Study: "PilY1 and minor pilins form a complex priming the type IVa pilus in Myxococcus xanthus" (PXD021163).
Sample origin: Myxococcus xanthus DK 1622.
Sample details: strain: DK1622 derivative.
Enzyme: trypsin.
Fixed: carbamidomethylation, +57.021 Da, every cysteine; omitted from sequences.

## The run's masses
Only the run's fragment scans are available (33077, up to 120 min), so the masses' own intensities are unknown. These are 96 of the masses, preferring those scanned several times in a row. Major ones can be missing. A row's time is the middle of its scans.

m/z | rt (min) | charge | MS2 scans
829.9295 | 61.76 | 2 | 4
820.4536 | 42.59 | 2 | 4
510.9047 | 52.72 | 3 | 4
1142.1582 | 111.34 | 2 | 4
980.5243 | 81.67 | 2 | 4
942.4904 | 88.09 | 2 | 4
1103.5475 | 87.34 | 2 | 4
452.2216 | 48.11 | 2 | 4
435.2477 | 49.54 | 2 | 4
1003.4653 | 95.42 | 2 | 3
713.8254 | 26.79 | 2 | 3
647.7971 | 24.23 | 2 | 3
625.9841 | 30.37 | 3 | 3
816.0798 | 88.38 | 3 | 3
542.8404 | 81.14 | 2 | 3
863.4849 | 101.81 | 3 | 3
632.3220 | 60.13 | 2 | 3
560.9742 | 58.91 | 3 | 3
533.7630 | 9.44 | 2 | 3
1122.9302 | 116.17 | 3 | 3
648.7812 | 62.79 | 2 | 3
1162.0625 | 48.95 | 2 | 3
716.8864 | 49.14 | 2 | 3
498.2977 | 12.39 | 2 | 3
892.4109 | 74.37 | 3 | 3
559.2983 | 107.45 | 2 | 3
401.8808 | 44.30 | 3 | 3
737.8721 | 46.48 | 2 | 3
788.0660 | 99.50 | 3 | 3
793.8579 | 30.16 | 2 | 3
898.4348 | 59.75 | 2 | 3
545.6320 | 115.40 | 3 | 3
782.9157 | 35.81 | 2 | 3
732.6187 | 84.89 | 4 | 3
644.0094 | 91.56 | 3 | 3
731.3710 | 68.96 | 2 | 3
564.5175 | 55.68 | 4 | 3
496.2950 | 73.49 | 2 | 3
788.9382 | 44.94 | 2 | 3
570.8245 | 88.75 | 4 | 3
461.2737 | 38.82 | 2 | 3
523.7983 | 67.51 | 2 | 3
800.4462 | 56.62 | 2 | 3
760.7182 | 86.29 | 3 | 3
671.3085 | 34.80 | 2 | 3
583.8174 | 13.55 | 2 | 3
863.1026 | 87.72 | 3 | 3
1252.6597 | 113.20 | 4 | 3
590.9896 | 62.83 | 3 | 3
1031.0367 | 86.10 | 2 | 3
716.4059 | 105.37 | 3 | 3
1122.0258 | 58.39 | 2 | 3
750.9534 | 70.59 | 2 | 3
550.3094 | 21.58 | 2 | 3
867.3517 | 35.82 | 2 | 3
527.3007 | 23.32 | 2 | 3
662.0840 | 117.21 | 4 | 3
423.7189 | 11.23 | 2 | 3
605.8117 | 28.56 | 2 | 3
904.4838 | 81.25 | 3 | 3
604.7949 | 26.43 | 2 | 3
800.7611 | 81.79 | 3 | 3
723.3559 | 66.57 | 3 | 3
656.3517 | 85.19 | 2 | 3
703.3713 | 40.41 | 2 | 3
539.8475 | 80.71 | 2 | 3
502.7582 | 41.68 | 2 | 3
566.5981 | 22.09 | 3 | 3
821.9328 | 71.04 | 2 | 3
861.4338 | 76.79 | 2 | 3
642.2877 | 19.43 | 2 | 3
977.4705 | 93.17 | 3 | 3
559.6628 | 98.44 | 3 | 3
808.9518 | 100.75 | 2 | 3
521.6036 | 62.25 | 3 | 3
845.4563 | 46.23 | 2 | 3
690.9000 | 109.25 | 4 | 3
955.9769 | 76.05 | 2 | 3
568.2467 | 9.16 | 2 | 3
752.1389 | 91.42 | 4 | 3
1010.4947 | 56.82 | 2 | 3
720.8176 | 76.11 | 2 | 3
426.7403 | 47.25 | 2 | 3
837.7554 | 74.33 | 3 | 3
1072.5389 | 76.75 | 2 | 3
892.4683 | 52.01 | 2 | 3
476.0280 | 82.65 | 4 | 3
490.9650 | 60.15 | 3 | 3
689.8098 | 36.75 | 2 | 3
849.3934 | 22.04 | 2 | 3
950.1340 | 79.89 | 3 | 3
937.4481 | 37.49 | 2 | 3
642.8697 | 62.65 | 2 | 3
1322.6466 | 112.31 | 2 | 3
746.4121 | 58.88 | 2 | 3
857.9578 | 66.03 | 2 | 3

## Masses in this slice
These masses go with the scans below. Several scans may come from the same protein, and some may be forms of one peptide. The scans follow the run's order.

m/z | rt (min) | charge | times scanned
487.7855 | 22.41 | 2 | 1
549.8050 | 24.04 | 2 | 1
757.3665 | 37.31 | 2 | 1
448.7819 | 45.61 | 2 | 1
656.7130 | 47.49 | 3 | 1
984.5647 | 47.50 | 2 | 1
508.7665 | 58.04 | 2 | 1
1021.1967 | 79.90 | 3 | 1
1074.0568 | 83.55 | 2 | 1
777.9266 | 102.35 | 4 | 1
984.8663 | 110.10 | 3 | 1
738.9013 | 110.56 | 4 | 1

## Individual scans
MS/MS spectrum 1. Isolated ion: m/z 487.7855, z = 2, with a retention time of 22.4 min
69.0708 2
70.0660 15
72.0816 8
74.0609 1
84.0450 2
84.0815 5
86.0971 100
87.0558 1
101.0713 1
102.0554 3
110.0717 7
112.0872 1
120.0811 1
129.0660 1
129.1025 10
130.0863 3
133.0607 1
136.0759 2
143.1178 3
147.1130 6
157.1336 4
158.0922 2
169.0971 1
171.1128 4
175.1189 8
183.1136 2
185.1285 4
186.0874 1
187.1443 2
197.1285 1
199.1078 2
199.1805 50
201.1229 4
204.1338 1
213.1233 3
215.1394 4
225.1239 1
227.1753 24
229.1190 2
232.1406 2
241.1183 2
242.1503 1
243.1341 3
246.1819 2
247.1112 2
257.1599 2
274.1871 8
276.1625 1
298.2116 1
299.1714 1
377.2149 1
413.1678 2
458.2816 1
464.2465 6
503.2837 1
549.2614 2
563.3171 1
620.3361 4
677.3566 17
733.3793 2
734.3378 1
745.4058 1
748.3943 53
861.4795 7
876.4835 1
Peptide call: ILAGGVSTTR 99%
Ions assigned: imm(V) at 72.0816, imm(T) at 74.0609, imm(L/I) at 86.0971, AG-CO internal at 101.0713, imm(R-NH3) at 112.0872, AG internal at 129.0660, LA-CO internal at 157.1336, y(1)-NH3 at 158.0922, y(1) at 175.1189, LA internal at 185.1285, AGG internal at 186.0874, a(2) at 199.1805, b(2) at 227.1753, LAG internal at 242.1503, b(3) at 298.2116, LAGG internal at 299.1714, y(3) at 377.2149, y(4) at 464.2465, y(5) at 563.3171, y(6) at 620.3361, y(7) at 677.3566, y(8) at 748.3943, y(9) at 861.4795

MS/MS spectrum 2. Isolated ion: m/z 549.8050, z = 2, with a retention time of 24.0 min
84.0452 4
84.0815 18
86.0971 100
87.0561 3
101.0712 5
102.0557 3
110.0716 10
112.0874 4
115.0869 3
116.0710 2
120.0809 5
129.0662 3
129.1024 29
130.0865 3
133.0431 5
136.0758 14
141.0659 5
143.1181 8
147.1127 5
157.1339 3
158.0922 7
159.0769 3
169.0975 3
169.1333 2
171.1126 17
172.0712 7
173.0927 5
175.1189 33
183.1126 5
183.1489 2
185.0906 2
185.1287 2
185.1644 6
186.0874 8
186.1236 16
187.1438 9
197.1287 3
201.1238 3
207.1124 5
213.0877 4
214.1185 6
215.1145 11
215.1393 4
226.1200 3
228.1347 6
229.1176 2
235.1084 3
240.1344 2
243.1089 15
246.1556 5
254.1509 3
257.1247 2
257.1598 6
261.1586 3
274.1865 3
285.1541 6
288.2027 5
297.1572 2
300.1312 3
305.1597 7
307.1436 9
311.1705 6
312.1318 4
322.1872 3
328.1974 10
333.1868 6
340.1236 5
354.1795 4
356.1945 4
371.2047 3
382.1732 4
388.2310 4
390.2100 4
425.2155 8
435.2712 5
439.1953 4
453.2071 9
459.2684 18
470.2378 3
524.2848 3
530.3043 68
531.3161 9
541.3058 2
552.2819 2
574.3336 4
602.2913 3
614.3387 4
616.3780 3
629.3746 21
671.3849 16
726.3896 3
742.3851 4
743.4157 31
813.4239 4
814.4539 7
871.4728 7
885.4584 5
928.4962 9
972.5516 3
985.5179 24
Peptide call: LGGGANVAANVR 99%
Ions assigned: imm(L/I) at 86.0971, imm(N) at 87.0561, GA-CO internal at 101.0712, imm(R-NH3) at 112.0874, GA internal at 129.0662, a(2) at 143.1181, y(1)-NH3 at 158.0922, b(2) at 171.1126, GGG internal at 172.0712, y(1) at 175.1189, AN internal at 186.0874, NV-CO internal at 186.1236, NV internal at 214.1185, b(3) at 228.1347, GAN internal at 243.1089, AAN internal at 257.1247, y(2)-NH3 at 257.1598, y(2) at 274.1865, b(4) at 285.1541, GGAN internal at 300.1312, a(5) at 328.1974, b(5) at 356.1945, y(3)-NH3 at 371.2047, y(3) at 388.2310, b(6)-NH3 at 453.2071, y(4) at 459.2684, b(6) at 470.2378, y(5) at 530.3043, b(7)-NH3 at 552.2819, y(6) at 629.3746, y(7)-NH3 at 726.3896, y(7) at 743.4157, y(8) at 814.4539, y(9) at 871.4728, y(10) at 928.4962, y(11) at 985.5179

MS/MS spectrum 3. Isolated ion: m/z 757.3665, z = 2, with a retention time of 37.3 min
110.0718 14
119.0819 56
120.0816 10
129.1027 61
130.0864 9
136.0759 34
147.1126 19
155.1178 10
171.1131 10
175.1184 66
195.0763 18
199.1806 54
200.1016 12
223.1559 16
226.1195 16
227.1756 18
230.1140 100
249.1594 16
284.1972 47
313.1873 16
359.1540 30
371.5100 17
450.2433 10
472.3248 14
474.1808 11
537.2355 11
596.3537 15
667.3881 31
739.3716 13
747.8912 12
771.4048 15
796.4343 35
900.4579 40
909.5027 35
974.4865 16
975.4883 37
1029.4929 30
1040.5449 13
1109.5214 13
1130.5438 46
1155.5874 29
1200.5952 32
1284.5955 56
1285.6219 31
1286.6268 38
Peptide call: TQEDMLEAGHAALK 99%
Ions assigned: imm(H) at 110.0718, y(1)-H2O at 129.1027, y(1)-NH3 at 130.0864, y(1) at 147.1126, b(2) at 230.1140, b(3) at 359.1540, b(4) at 474.1808, y(6) at 596.3537, y(7) at 667.3881, y(8) at 796.4343, y(9) at 909.5027, y(10) at 1040.5449, y(11) at 1155.5874

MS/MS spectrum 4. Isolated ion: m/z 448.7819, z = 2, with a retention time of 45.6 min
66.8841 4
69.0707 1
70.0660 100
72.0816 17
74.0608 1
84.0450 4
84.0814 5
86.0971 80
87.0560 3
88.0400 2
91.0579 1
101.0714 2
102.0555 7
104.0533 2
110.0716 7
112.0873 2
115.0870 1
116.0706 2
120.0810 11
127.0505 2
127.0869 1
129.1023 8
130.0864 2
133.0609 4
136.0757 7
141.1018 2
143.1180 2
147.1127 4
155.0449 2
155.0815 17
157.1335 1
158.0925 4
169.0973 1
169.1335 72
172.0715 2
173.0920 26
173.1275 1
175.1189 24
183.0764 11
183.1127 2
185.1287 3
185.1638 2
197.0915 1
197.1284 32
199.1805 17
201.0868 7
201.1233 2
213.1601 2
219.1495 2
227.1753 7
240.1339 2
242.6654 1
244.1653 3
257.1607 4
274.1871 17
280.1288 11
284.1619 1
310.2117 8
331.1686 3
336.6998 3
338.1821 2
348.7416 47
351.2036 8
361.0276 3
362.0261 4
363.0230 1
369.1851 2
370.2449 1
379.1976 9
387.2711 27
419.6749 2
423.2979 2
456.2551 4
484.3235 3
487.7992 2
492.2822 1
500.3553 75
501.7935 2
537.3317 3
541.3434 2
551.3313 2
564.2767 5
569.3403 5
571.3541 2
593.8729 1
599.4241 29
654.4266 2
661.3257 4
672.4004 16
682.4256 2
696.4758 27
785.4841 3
Peptide call: EAPVLIVR 99%
Ions assigned: imm(P) at 70.0660, imm(V) at 72.0816, imm(E-H2O) at 84.0450, imm(L/I) at 86.0971, a(1) at 102.0555, imm(R-NH3) at 112.0873, AP-CO internal at 141.1018, y(1)-NH3 at 158.0925, AP internal at 169.0973, PV-CO internal at 169.1335, a(2) at 173.0920, y(1) at 175.1189, b(2)-H2O at 183.0764, VL-CO internal at 185.1638, PV internal at 197.1284, LI-CO internal at 199.1805, b(2) at 201.0868, VL internal at 213.1601, LI internal at 227.1753, y(2)-NH3 at 257.1607, y(2) at 274.1871, b(3)-H2O at 280.1288, PVL internal at 310.2117, y(6)²⁺ at 348.7416, y(3)-NH3 at 370.2449, b(4)-H2O at 379.1976, y(3) at 387.2711, PVLI internal at 423.2979, b(5)-H2O at 492.2822, y(4) at 500.3553, y(5) at 599.4241, y(6) at 696.4758

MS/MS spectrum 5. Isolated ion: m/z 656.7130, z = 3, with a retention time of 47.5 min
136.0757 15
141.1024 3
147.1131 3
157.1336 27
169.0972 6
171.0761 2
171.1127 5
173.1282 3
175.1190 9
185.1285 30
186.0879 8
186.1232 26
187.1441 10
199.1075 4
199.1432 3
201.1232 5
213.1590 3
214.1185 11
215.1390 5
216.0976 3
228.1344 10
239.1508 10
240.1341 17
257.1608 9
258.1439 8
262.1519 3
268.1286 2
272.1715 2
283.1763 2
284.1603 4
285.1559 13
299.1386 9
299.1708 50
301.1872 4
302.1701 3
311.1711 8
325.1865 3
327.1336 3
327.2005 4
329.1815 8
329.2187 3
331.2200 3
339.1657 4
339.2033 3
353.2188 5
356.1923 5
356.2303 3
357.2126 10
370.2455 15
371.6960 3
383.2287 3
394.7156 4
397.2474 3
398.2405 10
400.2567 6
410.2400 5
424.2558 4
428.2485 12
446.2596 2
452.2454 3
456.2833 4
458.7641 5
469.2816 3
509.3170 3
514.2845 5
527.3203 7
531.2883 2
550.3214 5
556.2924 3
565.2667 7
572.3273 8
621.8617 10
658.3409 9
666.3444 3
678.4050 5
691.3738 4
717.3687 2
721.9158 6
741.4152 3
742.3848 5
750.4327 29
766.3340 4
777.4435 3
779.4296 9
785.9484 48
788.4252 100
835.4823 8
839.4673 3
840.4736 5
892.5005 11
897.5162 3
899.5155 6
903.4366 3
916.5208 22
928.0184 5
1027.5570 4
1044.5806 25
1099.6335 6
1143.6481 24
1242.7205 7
Peptide call: LANVAGSLVVQKPGTATVSR 99%
Ions assigned: a(2) at 157.1336, VA internal at 171.1127, SL-CO internal at 173.1282, y(1) at 175.1190, b(2) at 185.1285, AN internal at 186.0879, NV-CO internal at 186.1232, VV internal at 199.1432, SL internal at 201.1232, LV internal at 213.1590, NV internal at 214.1185, AGS internal at 216.0976, VQ internal at 228.1344, GSL-H2O internal at 240.1341, QK internal at 257.1608, GSL internal at 258.1439, y(2) at 262.1519, KPG internal at 283.1763, ANV internal at 285.1559, b(3) at 299.1708, VVQ internal at 327.2005, AGSL internal at 329.1815, ANVA internal at 356.1923, VQK internal at 356.2303, GSLV internal at 357.2126, a(4) at 370.2455, y(8)²⁺ at 394.7156, b(4) at 398.2405, b(5)-NH3 at 452.2454, y(9)²⁺ at 458.7641, b(5) at 469.2816, y(10)-NH3²⁺ at 514.2845, y(11)²⁺ at 572.3273, y(12)²⁺ at 621.8617, y(13)²⁺ at 678.4050, y(7) at 691.3738, y(14)²⁺ at 721.9158, y(15)²⁺ at 750.4327, y(16)-NH3²⁺ at 777.4435, y(16)²⁺ at 785.9484, y(8) at 788.4252, y(17)²⁺ at 835.4823, y(18)²⁺ at 892.5005, b(19)²⁺ at 897.5162, y(9) at 916.5208, y(19)²⁺ at 928.0184, y(10)-NH3 at 1027.5570, y(10) at 1044.5806, y(11) at 1143.6481, y(12) at 1242.7205
Further peaks fit a co-eluting peptide: TLSIIKPDGLEK/2 at m/z 657.39, with y(1) at 147.1131, b(2) at 215.1390, b(3) at 302.1701, y(4) at 446.2596, y(6) at 658.3409, y(8) at 899.5155, y(10) at 1099.6335

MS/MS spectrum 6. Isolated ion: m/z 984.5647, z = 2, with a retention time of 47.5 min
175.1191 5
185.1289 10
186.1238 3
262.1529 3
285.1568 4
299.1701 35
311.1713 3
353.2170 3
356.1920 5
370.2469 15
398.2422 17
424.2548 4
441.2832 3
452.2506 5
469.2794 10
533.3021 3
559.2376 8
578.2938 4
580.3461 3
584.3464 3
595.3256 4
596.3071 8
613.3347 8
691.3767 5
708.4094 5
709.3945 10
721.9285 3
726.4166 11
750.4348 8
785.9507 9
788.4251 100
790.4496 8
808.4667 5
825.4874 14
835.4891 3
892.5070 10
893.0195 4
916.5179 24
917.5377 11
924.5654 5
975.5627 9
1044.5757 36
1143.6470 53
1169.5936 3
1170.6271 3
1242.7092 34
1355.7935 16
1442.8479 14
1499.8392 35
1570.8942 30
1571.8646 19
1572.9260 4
The same neutral mass as scan 5, in a different charge state and at about the same time. Recurring here: scan 5's y(10), y(11), y(12), y(14)²⁺, y(15)²⁺, y(16)²⁺, y(17)²⁺ and y(18)²⁺.
Peptide call: LANVAGSLVVQKPGTATVSR 99%
Ions assigned: y(1) at 175.1191, b(2) at 185.1289, y(2) at 262.1529, ANV internal at 285.1568, b(3) at 299.1701, ANVA internal at 356.1920, a(4) at 370.2469, b(4) at 398.2422, a(5) at 441.2832, b(5)-NH3 at 452.2506, b(5) at 469.2794, y(5) at 533.3021, b(7)-H2O at 595.3256, b(7)-NH3 at 596.3071, b(7) at 613.3347, y(7) at 691.3767, b(8)-H2O at 708.4094, b(8)-NH3 at 709.3945, y(14)²⁺ at 721.9285, b(8) at 726.4166, y(15)²⁺ at 750.4348, y(16)²⁺ at 785.9507, y(8) at 788.4251, b(9)-NH3 at 808.4667, b(9) at 825.4874, y(17)²⁺ at 835.4891, y(18)²⁺ at 892.5070, y(9) at 916.5179, b(10) at 924.5654, prec-H2O²⁺ at 975.5627, y(10) at 1044.5757, y(11) at 1143.6470, y(12) at 1242.7092, y(13) at 1355.7935, y(14) at 1442.8479, y(15) at 1499.8392, y(16) at 1570.8942

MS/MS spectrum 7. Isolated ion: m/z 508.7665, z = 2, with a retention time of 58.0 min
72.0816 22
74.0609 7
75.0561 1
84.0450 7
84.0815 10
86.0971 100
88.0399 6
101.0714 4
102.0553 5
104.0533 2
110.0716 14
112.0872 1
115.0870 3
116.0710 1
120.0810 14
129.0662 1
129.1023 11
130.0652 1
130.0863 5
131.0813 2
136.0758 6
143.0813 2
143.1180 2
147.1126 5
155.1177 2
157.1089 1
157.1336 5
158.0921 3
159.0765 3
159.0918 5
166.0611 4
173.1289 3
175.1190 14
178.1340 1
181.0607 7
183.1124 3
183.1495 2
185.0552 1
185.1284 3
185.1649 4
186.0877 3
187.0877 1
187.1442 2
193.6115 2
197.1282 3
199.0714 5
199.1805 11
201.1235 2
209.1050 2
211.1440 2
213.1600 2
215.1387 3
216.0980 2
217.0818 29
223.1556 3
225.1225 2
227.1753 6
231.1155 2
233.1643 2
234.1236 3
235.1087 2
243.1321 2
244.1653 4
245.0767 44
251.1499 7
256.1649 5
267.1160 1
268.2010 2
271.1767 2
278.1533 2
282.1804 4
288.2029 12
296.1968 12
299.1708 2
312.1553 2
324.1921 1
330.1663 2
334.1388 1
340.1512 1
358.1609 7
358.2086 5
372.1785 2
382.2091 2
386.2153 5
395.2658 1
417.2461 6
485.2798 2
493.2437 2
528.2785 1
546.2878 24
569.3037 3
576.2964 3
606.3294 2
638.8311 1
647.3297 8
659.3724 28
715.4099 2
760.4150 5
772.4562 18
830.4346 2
Peptide call: DELLEELR 99%
Ions assigned: imm(E-H2O) at 84.0450, imm(L/I) at 86.0971, a(1) at 88.0399, imm(E) at 102.0553, imm(R-NH3) at 112.0872, y(1)-H2O at 157.1089, y(1)-NH3 at 158.0921, y(1) at 175.1190, LL-CO internal at 199.1805, EL-CO internal at 215.1387, a(2) at 217.0818, EL-H2O internal at 225.1225, LL internal at 227.1753, EL internal at 243.1321, b(2) at 245.0767, y(2)-NH3 at 271.1767, y(2) at 288.2029, a(3) at 330.1663, b(3)-H2O at 340.1512, b(3) at 358.1609, LEE internal at 372.1785, y(3) at 417.2461, y(4)-H2O at 528.2785, y(4) at 546.2878, y(5) at 659.3724, y(6) at 772.4562

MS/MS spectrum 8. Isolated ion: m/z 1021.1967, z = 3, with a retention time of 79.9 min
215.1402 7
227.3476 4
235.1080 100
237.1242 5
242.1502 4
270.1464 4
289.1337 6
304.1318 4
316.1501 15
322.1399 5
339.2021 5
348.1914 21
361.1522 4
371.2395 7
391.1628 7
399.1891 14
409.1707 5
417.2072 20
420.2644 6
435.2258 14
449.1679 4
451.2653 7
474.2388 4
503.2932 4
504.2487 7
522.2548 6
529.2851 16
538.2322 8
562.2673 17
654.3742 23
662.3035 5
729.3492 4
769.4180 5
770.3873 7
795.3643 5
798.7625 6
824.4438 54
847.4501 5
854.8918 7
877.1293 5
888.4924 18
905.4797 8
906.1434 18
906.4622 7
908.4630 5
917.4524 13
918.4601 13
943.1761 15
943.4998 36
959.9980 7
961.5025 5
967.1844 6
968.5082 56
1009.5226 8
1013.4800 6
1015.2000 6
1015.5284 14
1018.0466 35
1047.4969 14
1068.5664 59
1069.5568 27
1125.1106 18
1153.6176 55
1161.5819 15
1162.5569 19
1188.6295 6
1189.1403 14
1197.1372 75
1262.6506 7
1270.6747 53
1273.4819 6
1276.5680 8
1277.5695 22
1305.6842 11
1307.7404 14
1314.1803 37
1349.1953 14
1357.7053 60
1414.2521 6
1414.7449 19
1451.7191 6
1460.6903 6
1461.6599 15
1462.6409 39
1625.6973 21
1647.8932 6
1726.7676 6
Peptide call: YALSSFSGLTVCKPNEPELEALAGRPVR 99%
Ions assigned: LT internal at 215.1402, b(2) at 235.1080, LAG internal at 242.1502, CK internal at 289.1337, SSF-H2O internal at 304.1318, SSF internal at 322.1399, b(3) at 348.1914, TVC internal at 361.1522, y(3) at 371.2395, SSFS internal at 409.1707, b(4)-H2O at 417.2072, y(8)²⁺ at 420.2644, b(4) at 435.2258, LTVC internal at 474.2388, b(5)-H2O at 504.2487, b(5) at 522.2548, y(12)²⁺ at 654.3742, b(8)-H2O at 795.3643, y(15)²⁺ at 824.4438, y(16)²⁺ at 888.4924, b(9)-H2O at 908.4630, b(17)-H2O²⁺ at 917.4524, y(17)-NH3²⁺ at 959.9980, y(17)²⁺ at 968.5082, y(18)-NH3²⁺ at 1009.5226, prec-H2O³⁺ at 1015.2000, prec-NH3³⁺ at 1015.5284, y(18)²⁺ at 1018.0466, y(19)²⁺ at 1068.5664, y(20)²⁺ at 1125.1106, y(21)²⁺ at 1153.6176, y(22)-NH3²⁺ at 1188.6295, y(22)-NH3²⁺ 13C at 1189.1403, y(22)²⁺ at 1197.1372, y(23)²⁺ at 1270.6747, y(24)-NH3²⁺ at 1305.6842, y(12) at 1307.7404, y(24)²⁺ at 1314.1803, y(25)-NH3²⁺ at 1349.1953, y(25)²⁺ at 1357.7053, y(26)²⁺ at 1414.2521, y(15) at 1647.8932

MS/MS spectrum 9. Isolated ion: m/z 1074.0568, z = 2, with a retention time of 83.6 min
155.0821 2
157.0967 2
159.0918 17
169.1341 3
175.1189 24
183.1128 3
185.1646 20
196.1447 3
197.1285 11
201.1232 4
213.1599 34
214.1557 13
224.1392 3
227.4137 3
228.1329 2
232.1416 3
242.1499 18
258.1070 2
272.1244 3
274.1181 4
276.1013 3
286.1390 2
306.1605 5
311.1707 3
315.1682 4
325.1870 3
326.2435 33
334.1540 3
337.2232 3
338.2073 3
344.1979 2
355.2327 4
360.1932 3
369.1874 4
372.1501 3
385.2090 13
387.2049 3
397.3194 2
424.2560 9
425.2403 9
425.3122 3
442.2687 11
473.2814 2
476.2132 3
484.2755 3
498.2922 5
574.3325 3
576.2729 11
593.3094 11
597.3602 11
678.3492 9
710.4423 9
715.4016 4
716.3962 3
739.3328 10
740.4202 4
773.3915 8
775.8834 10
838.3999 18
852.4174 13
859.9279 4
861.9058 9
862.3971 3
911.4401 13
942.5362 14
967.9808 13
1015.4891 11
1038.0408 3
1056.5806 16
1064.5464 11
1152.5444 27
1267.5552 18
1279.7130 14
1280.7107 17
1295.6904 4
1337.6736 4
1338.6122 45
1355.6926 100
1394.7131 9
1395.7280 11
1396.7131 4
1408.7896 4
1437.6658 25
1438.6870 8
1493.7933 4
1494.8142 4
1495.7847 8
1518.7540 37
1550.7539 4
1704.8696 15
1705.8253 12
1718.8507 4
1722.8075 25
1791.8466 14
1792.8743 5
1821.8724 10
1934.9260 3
Peptide call: VLLVGDLVADHYIYGQTDR 99%
Ions assigned: VG internal at 157.0967, y(1) at 175.1189, a(2) at 185.1646, b(2) at 213.1599, VGD internal at 272.1244, GDL internal at 286.1390, b(3) at 326.2435, LVGD internal at 385.2090, a(4) at 397.3194, b(4) at 425.3122, y(5) at 576.2729, b(6) at 597.3602, b(7) at 710.4423, y(6) at 739.3328, y(13)²⁺ at 775.8834, y(7) at 852.4174, y(15)²⁺ at 861.9058, y(16)²⁺ at 911.4401, y(17)²⁺ at 967.9808, y(8) at 1015.4891, y(9) at 1152.5444, y(10) at 1267.5552, b(12) at 1295.6904, y(11) at 1338.6122, b(13) at 1408.7896, y(12) at 1437.6658, y(13) at 1550.7539, y(15) at 1722.8075, y(16) at 1821.8724

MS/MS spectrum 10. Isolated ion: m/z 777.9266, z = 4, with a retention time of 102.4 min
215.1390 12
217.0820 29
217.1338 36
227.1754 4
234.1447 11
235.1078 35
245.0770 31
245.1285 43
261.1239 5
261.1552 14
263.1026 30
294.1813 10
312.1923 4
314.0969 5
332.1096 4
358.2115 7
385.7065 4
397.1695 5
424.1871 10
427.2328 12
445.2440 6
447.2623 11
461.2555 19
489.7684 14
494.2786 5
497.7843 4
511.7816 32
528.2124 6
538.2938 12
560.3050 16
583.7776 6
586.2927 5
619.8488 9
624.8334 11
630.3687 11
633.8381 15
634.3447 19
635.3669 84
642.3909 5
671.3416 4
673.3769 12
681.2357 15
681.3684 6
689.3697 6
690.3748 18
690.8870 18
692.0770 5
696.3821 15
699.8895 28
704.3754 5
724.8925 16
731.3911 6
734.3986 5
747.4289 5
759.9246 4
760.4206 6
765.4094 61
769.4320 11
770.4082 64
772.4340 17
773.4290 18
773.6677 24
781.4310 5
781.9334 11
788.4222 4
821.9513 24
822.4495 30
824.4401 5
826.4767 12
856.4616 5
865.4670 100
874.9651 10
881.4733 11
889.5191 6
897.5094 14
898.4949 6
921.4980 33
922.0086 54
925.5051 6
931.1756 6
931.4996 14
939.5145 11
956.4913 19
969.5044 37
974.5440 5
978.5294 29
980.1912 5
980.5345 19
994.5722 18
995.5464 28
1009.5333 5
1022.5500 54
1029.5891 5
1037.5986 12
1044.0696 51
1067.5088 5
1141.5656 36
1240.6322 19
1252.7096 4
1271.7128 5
Peptide call: GLFGVRPGHTPFLSLMEPGALTLIESGRR 90%
Ions assigned: LT internal at 215.1390, ES internal at 217.0820, PF-CO internal at 217.1338, LI internal at 227.1754, PF internal at 245.1285, PFL internal at 358.2115, PFLS internal at 445.2440, b(9)²⁺ at 461.2555, b(10)²⁺ at 511.7816, b(11)²⁺ at 560.3050, b(12)-H2O²⁺ at 624.8334, b(6) at 630.3687, b(12)²⁺ at 633.8381, b(12)²⁺ 13C at 634.3447, y(12)²⁺ at 635.3669, b(13)-H2O²⁺ at 681.3684, PFLSLM internal at 689.3697, b(13)²⁺ at 690.3748, y(13)-H2O²⁺ at 690.8870, y(19)³⁺ at 696.3821, y(13)²⁺ at 699.8895, b(14)-H2O²⁺ at 724.8925, y(14)²⁺ at 765.4094, prec-H2O⁴⁺ at 773.4290, prec-NH3⁴⁺ at 773.6677, b(15)-H2O²⁺ at 781.4310, b(15)-NH3²⁺ at 781.9334, y(15)²⁺ at 821.9513, y(15)²⁺ 13C at 822.4495, y(16)-H2O²⁺ at 856.4616, y(16)²⁺ at 865.4670, b(9) at 921.4980, y(17)²⁺ at 922.0086, y(26)³⁺ at 931.1756, y(27)³⁺ at 980.1912, y(18)²⁺ at 995.5464, b(10) at 1022.5500, y(19)²⁺ at 1044.0696, y(12)-NH3 at 1252.7096

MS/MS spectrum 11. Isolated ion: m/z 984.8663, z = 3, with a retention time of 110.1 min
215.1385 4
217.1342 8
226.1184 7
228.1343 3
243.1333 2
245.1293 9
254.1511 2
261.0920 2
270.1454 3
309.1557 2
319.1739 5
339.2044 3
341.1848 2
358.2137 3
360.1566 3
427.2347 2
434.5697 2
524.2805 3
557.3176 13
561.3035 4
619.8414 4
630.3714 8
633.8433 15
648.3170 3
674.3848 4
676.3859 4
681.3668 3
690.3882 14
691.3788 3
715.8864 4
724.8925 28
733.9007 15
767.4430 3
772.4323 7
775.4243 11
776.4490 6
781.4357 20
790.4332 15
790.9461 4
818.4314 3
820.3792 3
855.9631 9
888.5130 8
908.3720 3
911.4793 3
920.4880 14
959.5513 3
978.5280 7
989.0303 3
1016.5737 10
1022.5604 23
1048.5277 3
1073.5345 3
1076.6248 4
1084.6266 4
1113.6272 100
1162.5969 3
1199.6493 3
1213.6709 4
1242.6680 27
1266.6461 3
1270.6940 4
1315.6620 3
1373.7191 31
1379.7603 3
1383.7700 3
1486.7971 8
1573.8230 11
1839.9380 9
Compared with scan 10, the neutral mass is about 156.10 Da lighter. Shared peaks include scan 10's b(6), b(10), b(12)²⁺ and b(13)²⁺. Shifted by that mass, divided by the ion's charge: scan 10's y(12)²⁺ to 557.3176 (y(11)²⁺ here).
Peptide call: GLFGVRPGHTPFLSLMEPGALTLIESGR 99%
Ions assigned: LT internal at 215.1385, PF-CO internal at 217.1342, PGA internal at 226.1184, IE internal at 243.1333, PF internal at 245.1293, ME internal at 261.0920, y(3) at 319.1739, PGAL internal at 339.2044, PFL internal at 358.2137, y(11)²⁺ at 557.3176, y(5) at 561.3035, b(6) at 630.3714, b(12)²⁺ at 633.8433, y(6) at 674.3848, b(13)-H2O²⁺ at 681.3668, b(13)²⁺ at 690.3882, b(14)-H2O²⁺ at 724.8925, b(14)²⁺ at 733.9007, y(7) at 775.4243, b(15)-H2O²⁺ at 781.4357, b(15)²⁺ at 790.4332, b(16)²⁺ at 855.9631, y(8) at 888.5130, b(17)-H2O²⁺ at 911.4793, b(17)²⁺ at 920.4880, y(9) at 959.5513, y(10) at 1016.5737, b(10) at 1022.5604, y(11) at 1113.6272, y(12) at 1242.6680, y(13) at 1373.7191, b(13) at 1379.7603, y(14) at 1486.7971, y(15) at 1573.8230, b(17) at 1839.9380

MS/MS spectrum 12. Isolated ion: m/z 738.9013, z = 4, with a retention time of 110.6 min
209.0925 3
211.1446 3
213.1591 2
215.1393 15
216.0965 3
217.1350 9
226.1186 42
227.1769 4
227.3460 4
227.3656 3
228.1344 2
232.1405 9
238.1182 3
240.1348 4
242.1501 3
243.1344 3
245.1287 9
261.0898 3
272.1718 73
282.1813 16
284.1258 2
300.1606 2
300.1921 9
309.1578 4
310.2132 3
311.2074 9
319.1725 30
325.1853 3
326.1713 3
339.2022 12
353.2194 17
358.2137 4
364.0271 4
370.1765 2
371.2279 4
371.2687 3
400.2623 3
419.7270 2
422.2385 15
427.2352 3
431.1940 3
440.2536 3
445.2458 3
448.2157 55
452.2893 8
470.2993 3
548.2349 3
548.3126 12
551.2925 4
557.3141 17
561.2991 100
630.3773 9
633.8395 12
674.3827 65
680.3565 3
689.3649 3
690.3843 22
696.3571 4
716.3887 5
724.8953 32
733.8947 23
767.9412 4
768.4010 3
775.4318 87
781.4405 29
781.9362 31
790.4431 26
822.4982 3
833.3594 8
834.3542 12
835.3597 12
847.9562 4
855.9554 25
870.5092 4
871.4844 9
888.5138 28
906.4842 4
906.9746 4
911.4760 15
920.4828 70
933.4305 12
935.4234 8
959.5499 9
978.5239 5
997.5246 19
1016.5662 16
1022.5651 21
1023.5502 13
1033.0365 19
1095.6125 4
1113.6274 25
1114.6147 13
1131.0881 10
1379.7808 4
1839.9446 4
Same neutral mass as scan 11, in a different charge state and at about the same time. Recurring here: scan 11's y(5), y(6), y(7), y(8), y(9), y(10), y(11) and y(11)²⁺.
Peptide call: GLFGVRPGHTPFLSLMEPGALTLIESGR 99%
Ions assigned: LT internal at 215.1393, y(4)-NH3²⁺ at 216.0965, PF-CO internal at 217.1350, PGA internal at 226.1186, LI internal at 227.1769, y(2) at 232.1405, GAL internal at 242.1501, IE internal at 243.1344, PF internal at 245.1287, ME internal at 261.0898, EPG internal at 284.1258, y(3) at 319.1725, PGAL internal at 339.2022, PFL internal at 358.2137, y(4)-NH3 at 431.1940, PGALT internal at 440.2536, PFLS internal at 445.2458, y(4) at 448.2157, y(11)-H2O²⁺ at 548.3126, y(11)²⁺ at 557.3141, y(5) at 561.2991, b(6) at 630.3773, b(12)²⁺ at 633.8395, y(6) at 674.3827, PFLSLM internal at 689.3649, b(13)²⁺ at 690.3843, b(14)-H2O²⁺ at 724.8953, b(14)²⁺ at 733.8947, y(7) at 775.4318, b(15)-H2O²⁺ at 781.4405, b(15)-NH3²⁺ at 781.9362, b(15)²⁺ at 790.4431, b(16)²⁺ at 855.9554, y(8)-H2O at 870.5092, y(8)-NH3 at 871.4844, y(8) at 888.5138, b(17)-H2O²⁺ at 911.4760, b(17)²⁺ at 920.4828, y(9) at 959.5499, b(19)²⁺ at 997.5246, y(10) at 1016.5662, b(10) at 1022.5651, b(20)²⁺ at 1033.0365, y(11)-H2O at 1095.6125, y(11) at 1113.6274, b(22)-H2O²⁺ at 1131.0881, b(17) at 1839.9446

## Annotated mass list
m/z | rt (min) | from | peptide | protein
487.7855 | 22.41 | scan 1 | ILAGGVSTTR | D-beta-D-heptose 7-phosphate kinase (Q1D3A1)
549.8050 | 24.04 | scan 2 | LGGGANVAANVR | D-beta-D-heptose 7-phosphate kinase (Q1D3A1)
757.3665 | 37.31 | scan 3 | TQEDMLEAGHAALK | D-beta-D-heptose 7-phosphate kinase (Q1D3A1)
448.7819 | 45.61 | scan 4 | EAPVLIVR | D-beta-D-heptose 7-phosphate kinase (Q1D3A1)
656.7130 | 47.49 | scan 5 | LANVAGSLVVQKPGTATVSR | D-beta-D-heptose 7-phosphate kinase (Q1D3A1)
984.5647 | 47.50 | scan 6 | LANVAGSLVVQKPGTATVSR | D-beta-D-heptose 7-phosphate kinase (Q1D3A1)
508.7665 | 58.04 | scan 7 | DELLEELR | D-beta-D-heptose 7-phosphate kinase (Q1D3A1)
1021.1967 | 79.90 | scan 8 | YALSSFSGLTVCKPNEPELEALAGRPVR | D-beta-D-heptose 7-phosphate kinase (Q1D3A1)
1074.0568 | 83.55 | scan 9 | VLLVGDLVADHYIYGQTDR | D-beta-D-heptose 7-phosphate kinase (Q1D3A1)
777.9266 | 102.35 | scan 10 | GLFGVRPGHTPFLSLMEPGALTLIESGRR | atpC
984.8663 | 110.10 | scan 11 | GLFGVRPGHTPFLSLMEPGALTLIESGR | atpC
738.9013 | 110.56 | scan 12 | GLFGVRPGHTPFLSLMEPGALTLIESGR | atpC

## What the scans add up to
- Scans 1, 2, 3, 4, 5, 6, 7, 8 and 9: 8 peptides of D-beta-D-heptose 7-phosphate kinase (MXAN_4710, Q1D3A1). These scans cover residues 16-34, 38-45, 53-64, 112-121, 191-232 and 298-325 of its 328 residues.
- Scans 10, 11 and 12: 2 peptides of ATP synthase epsilon chain (atpC, Q1CX38). These scans cover residues 30-58 of its 136 residues.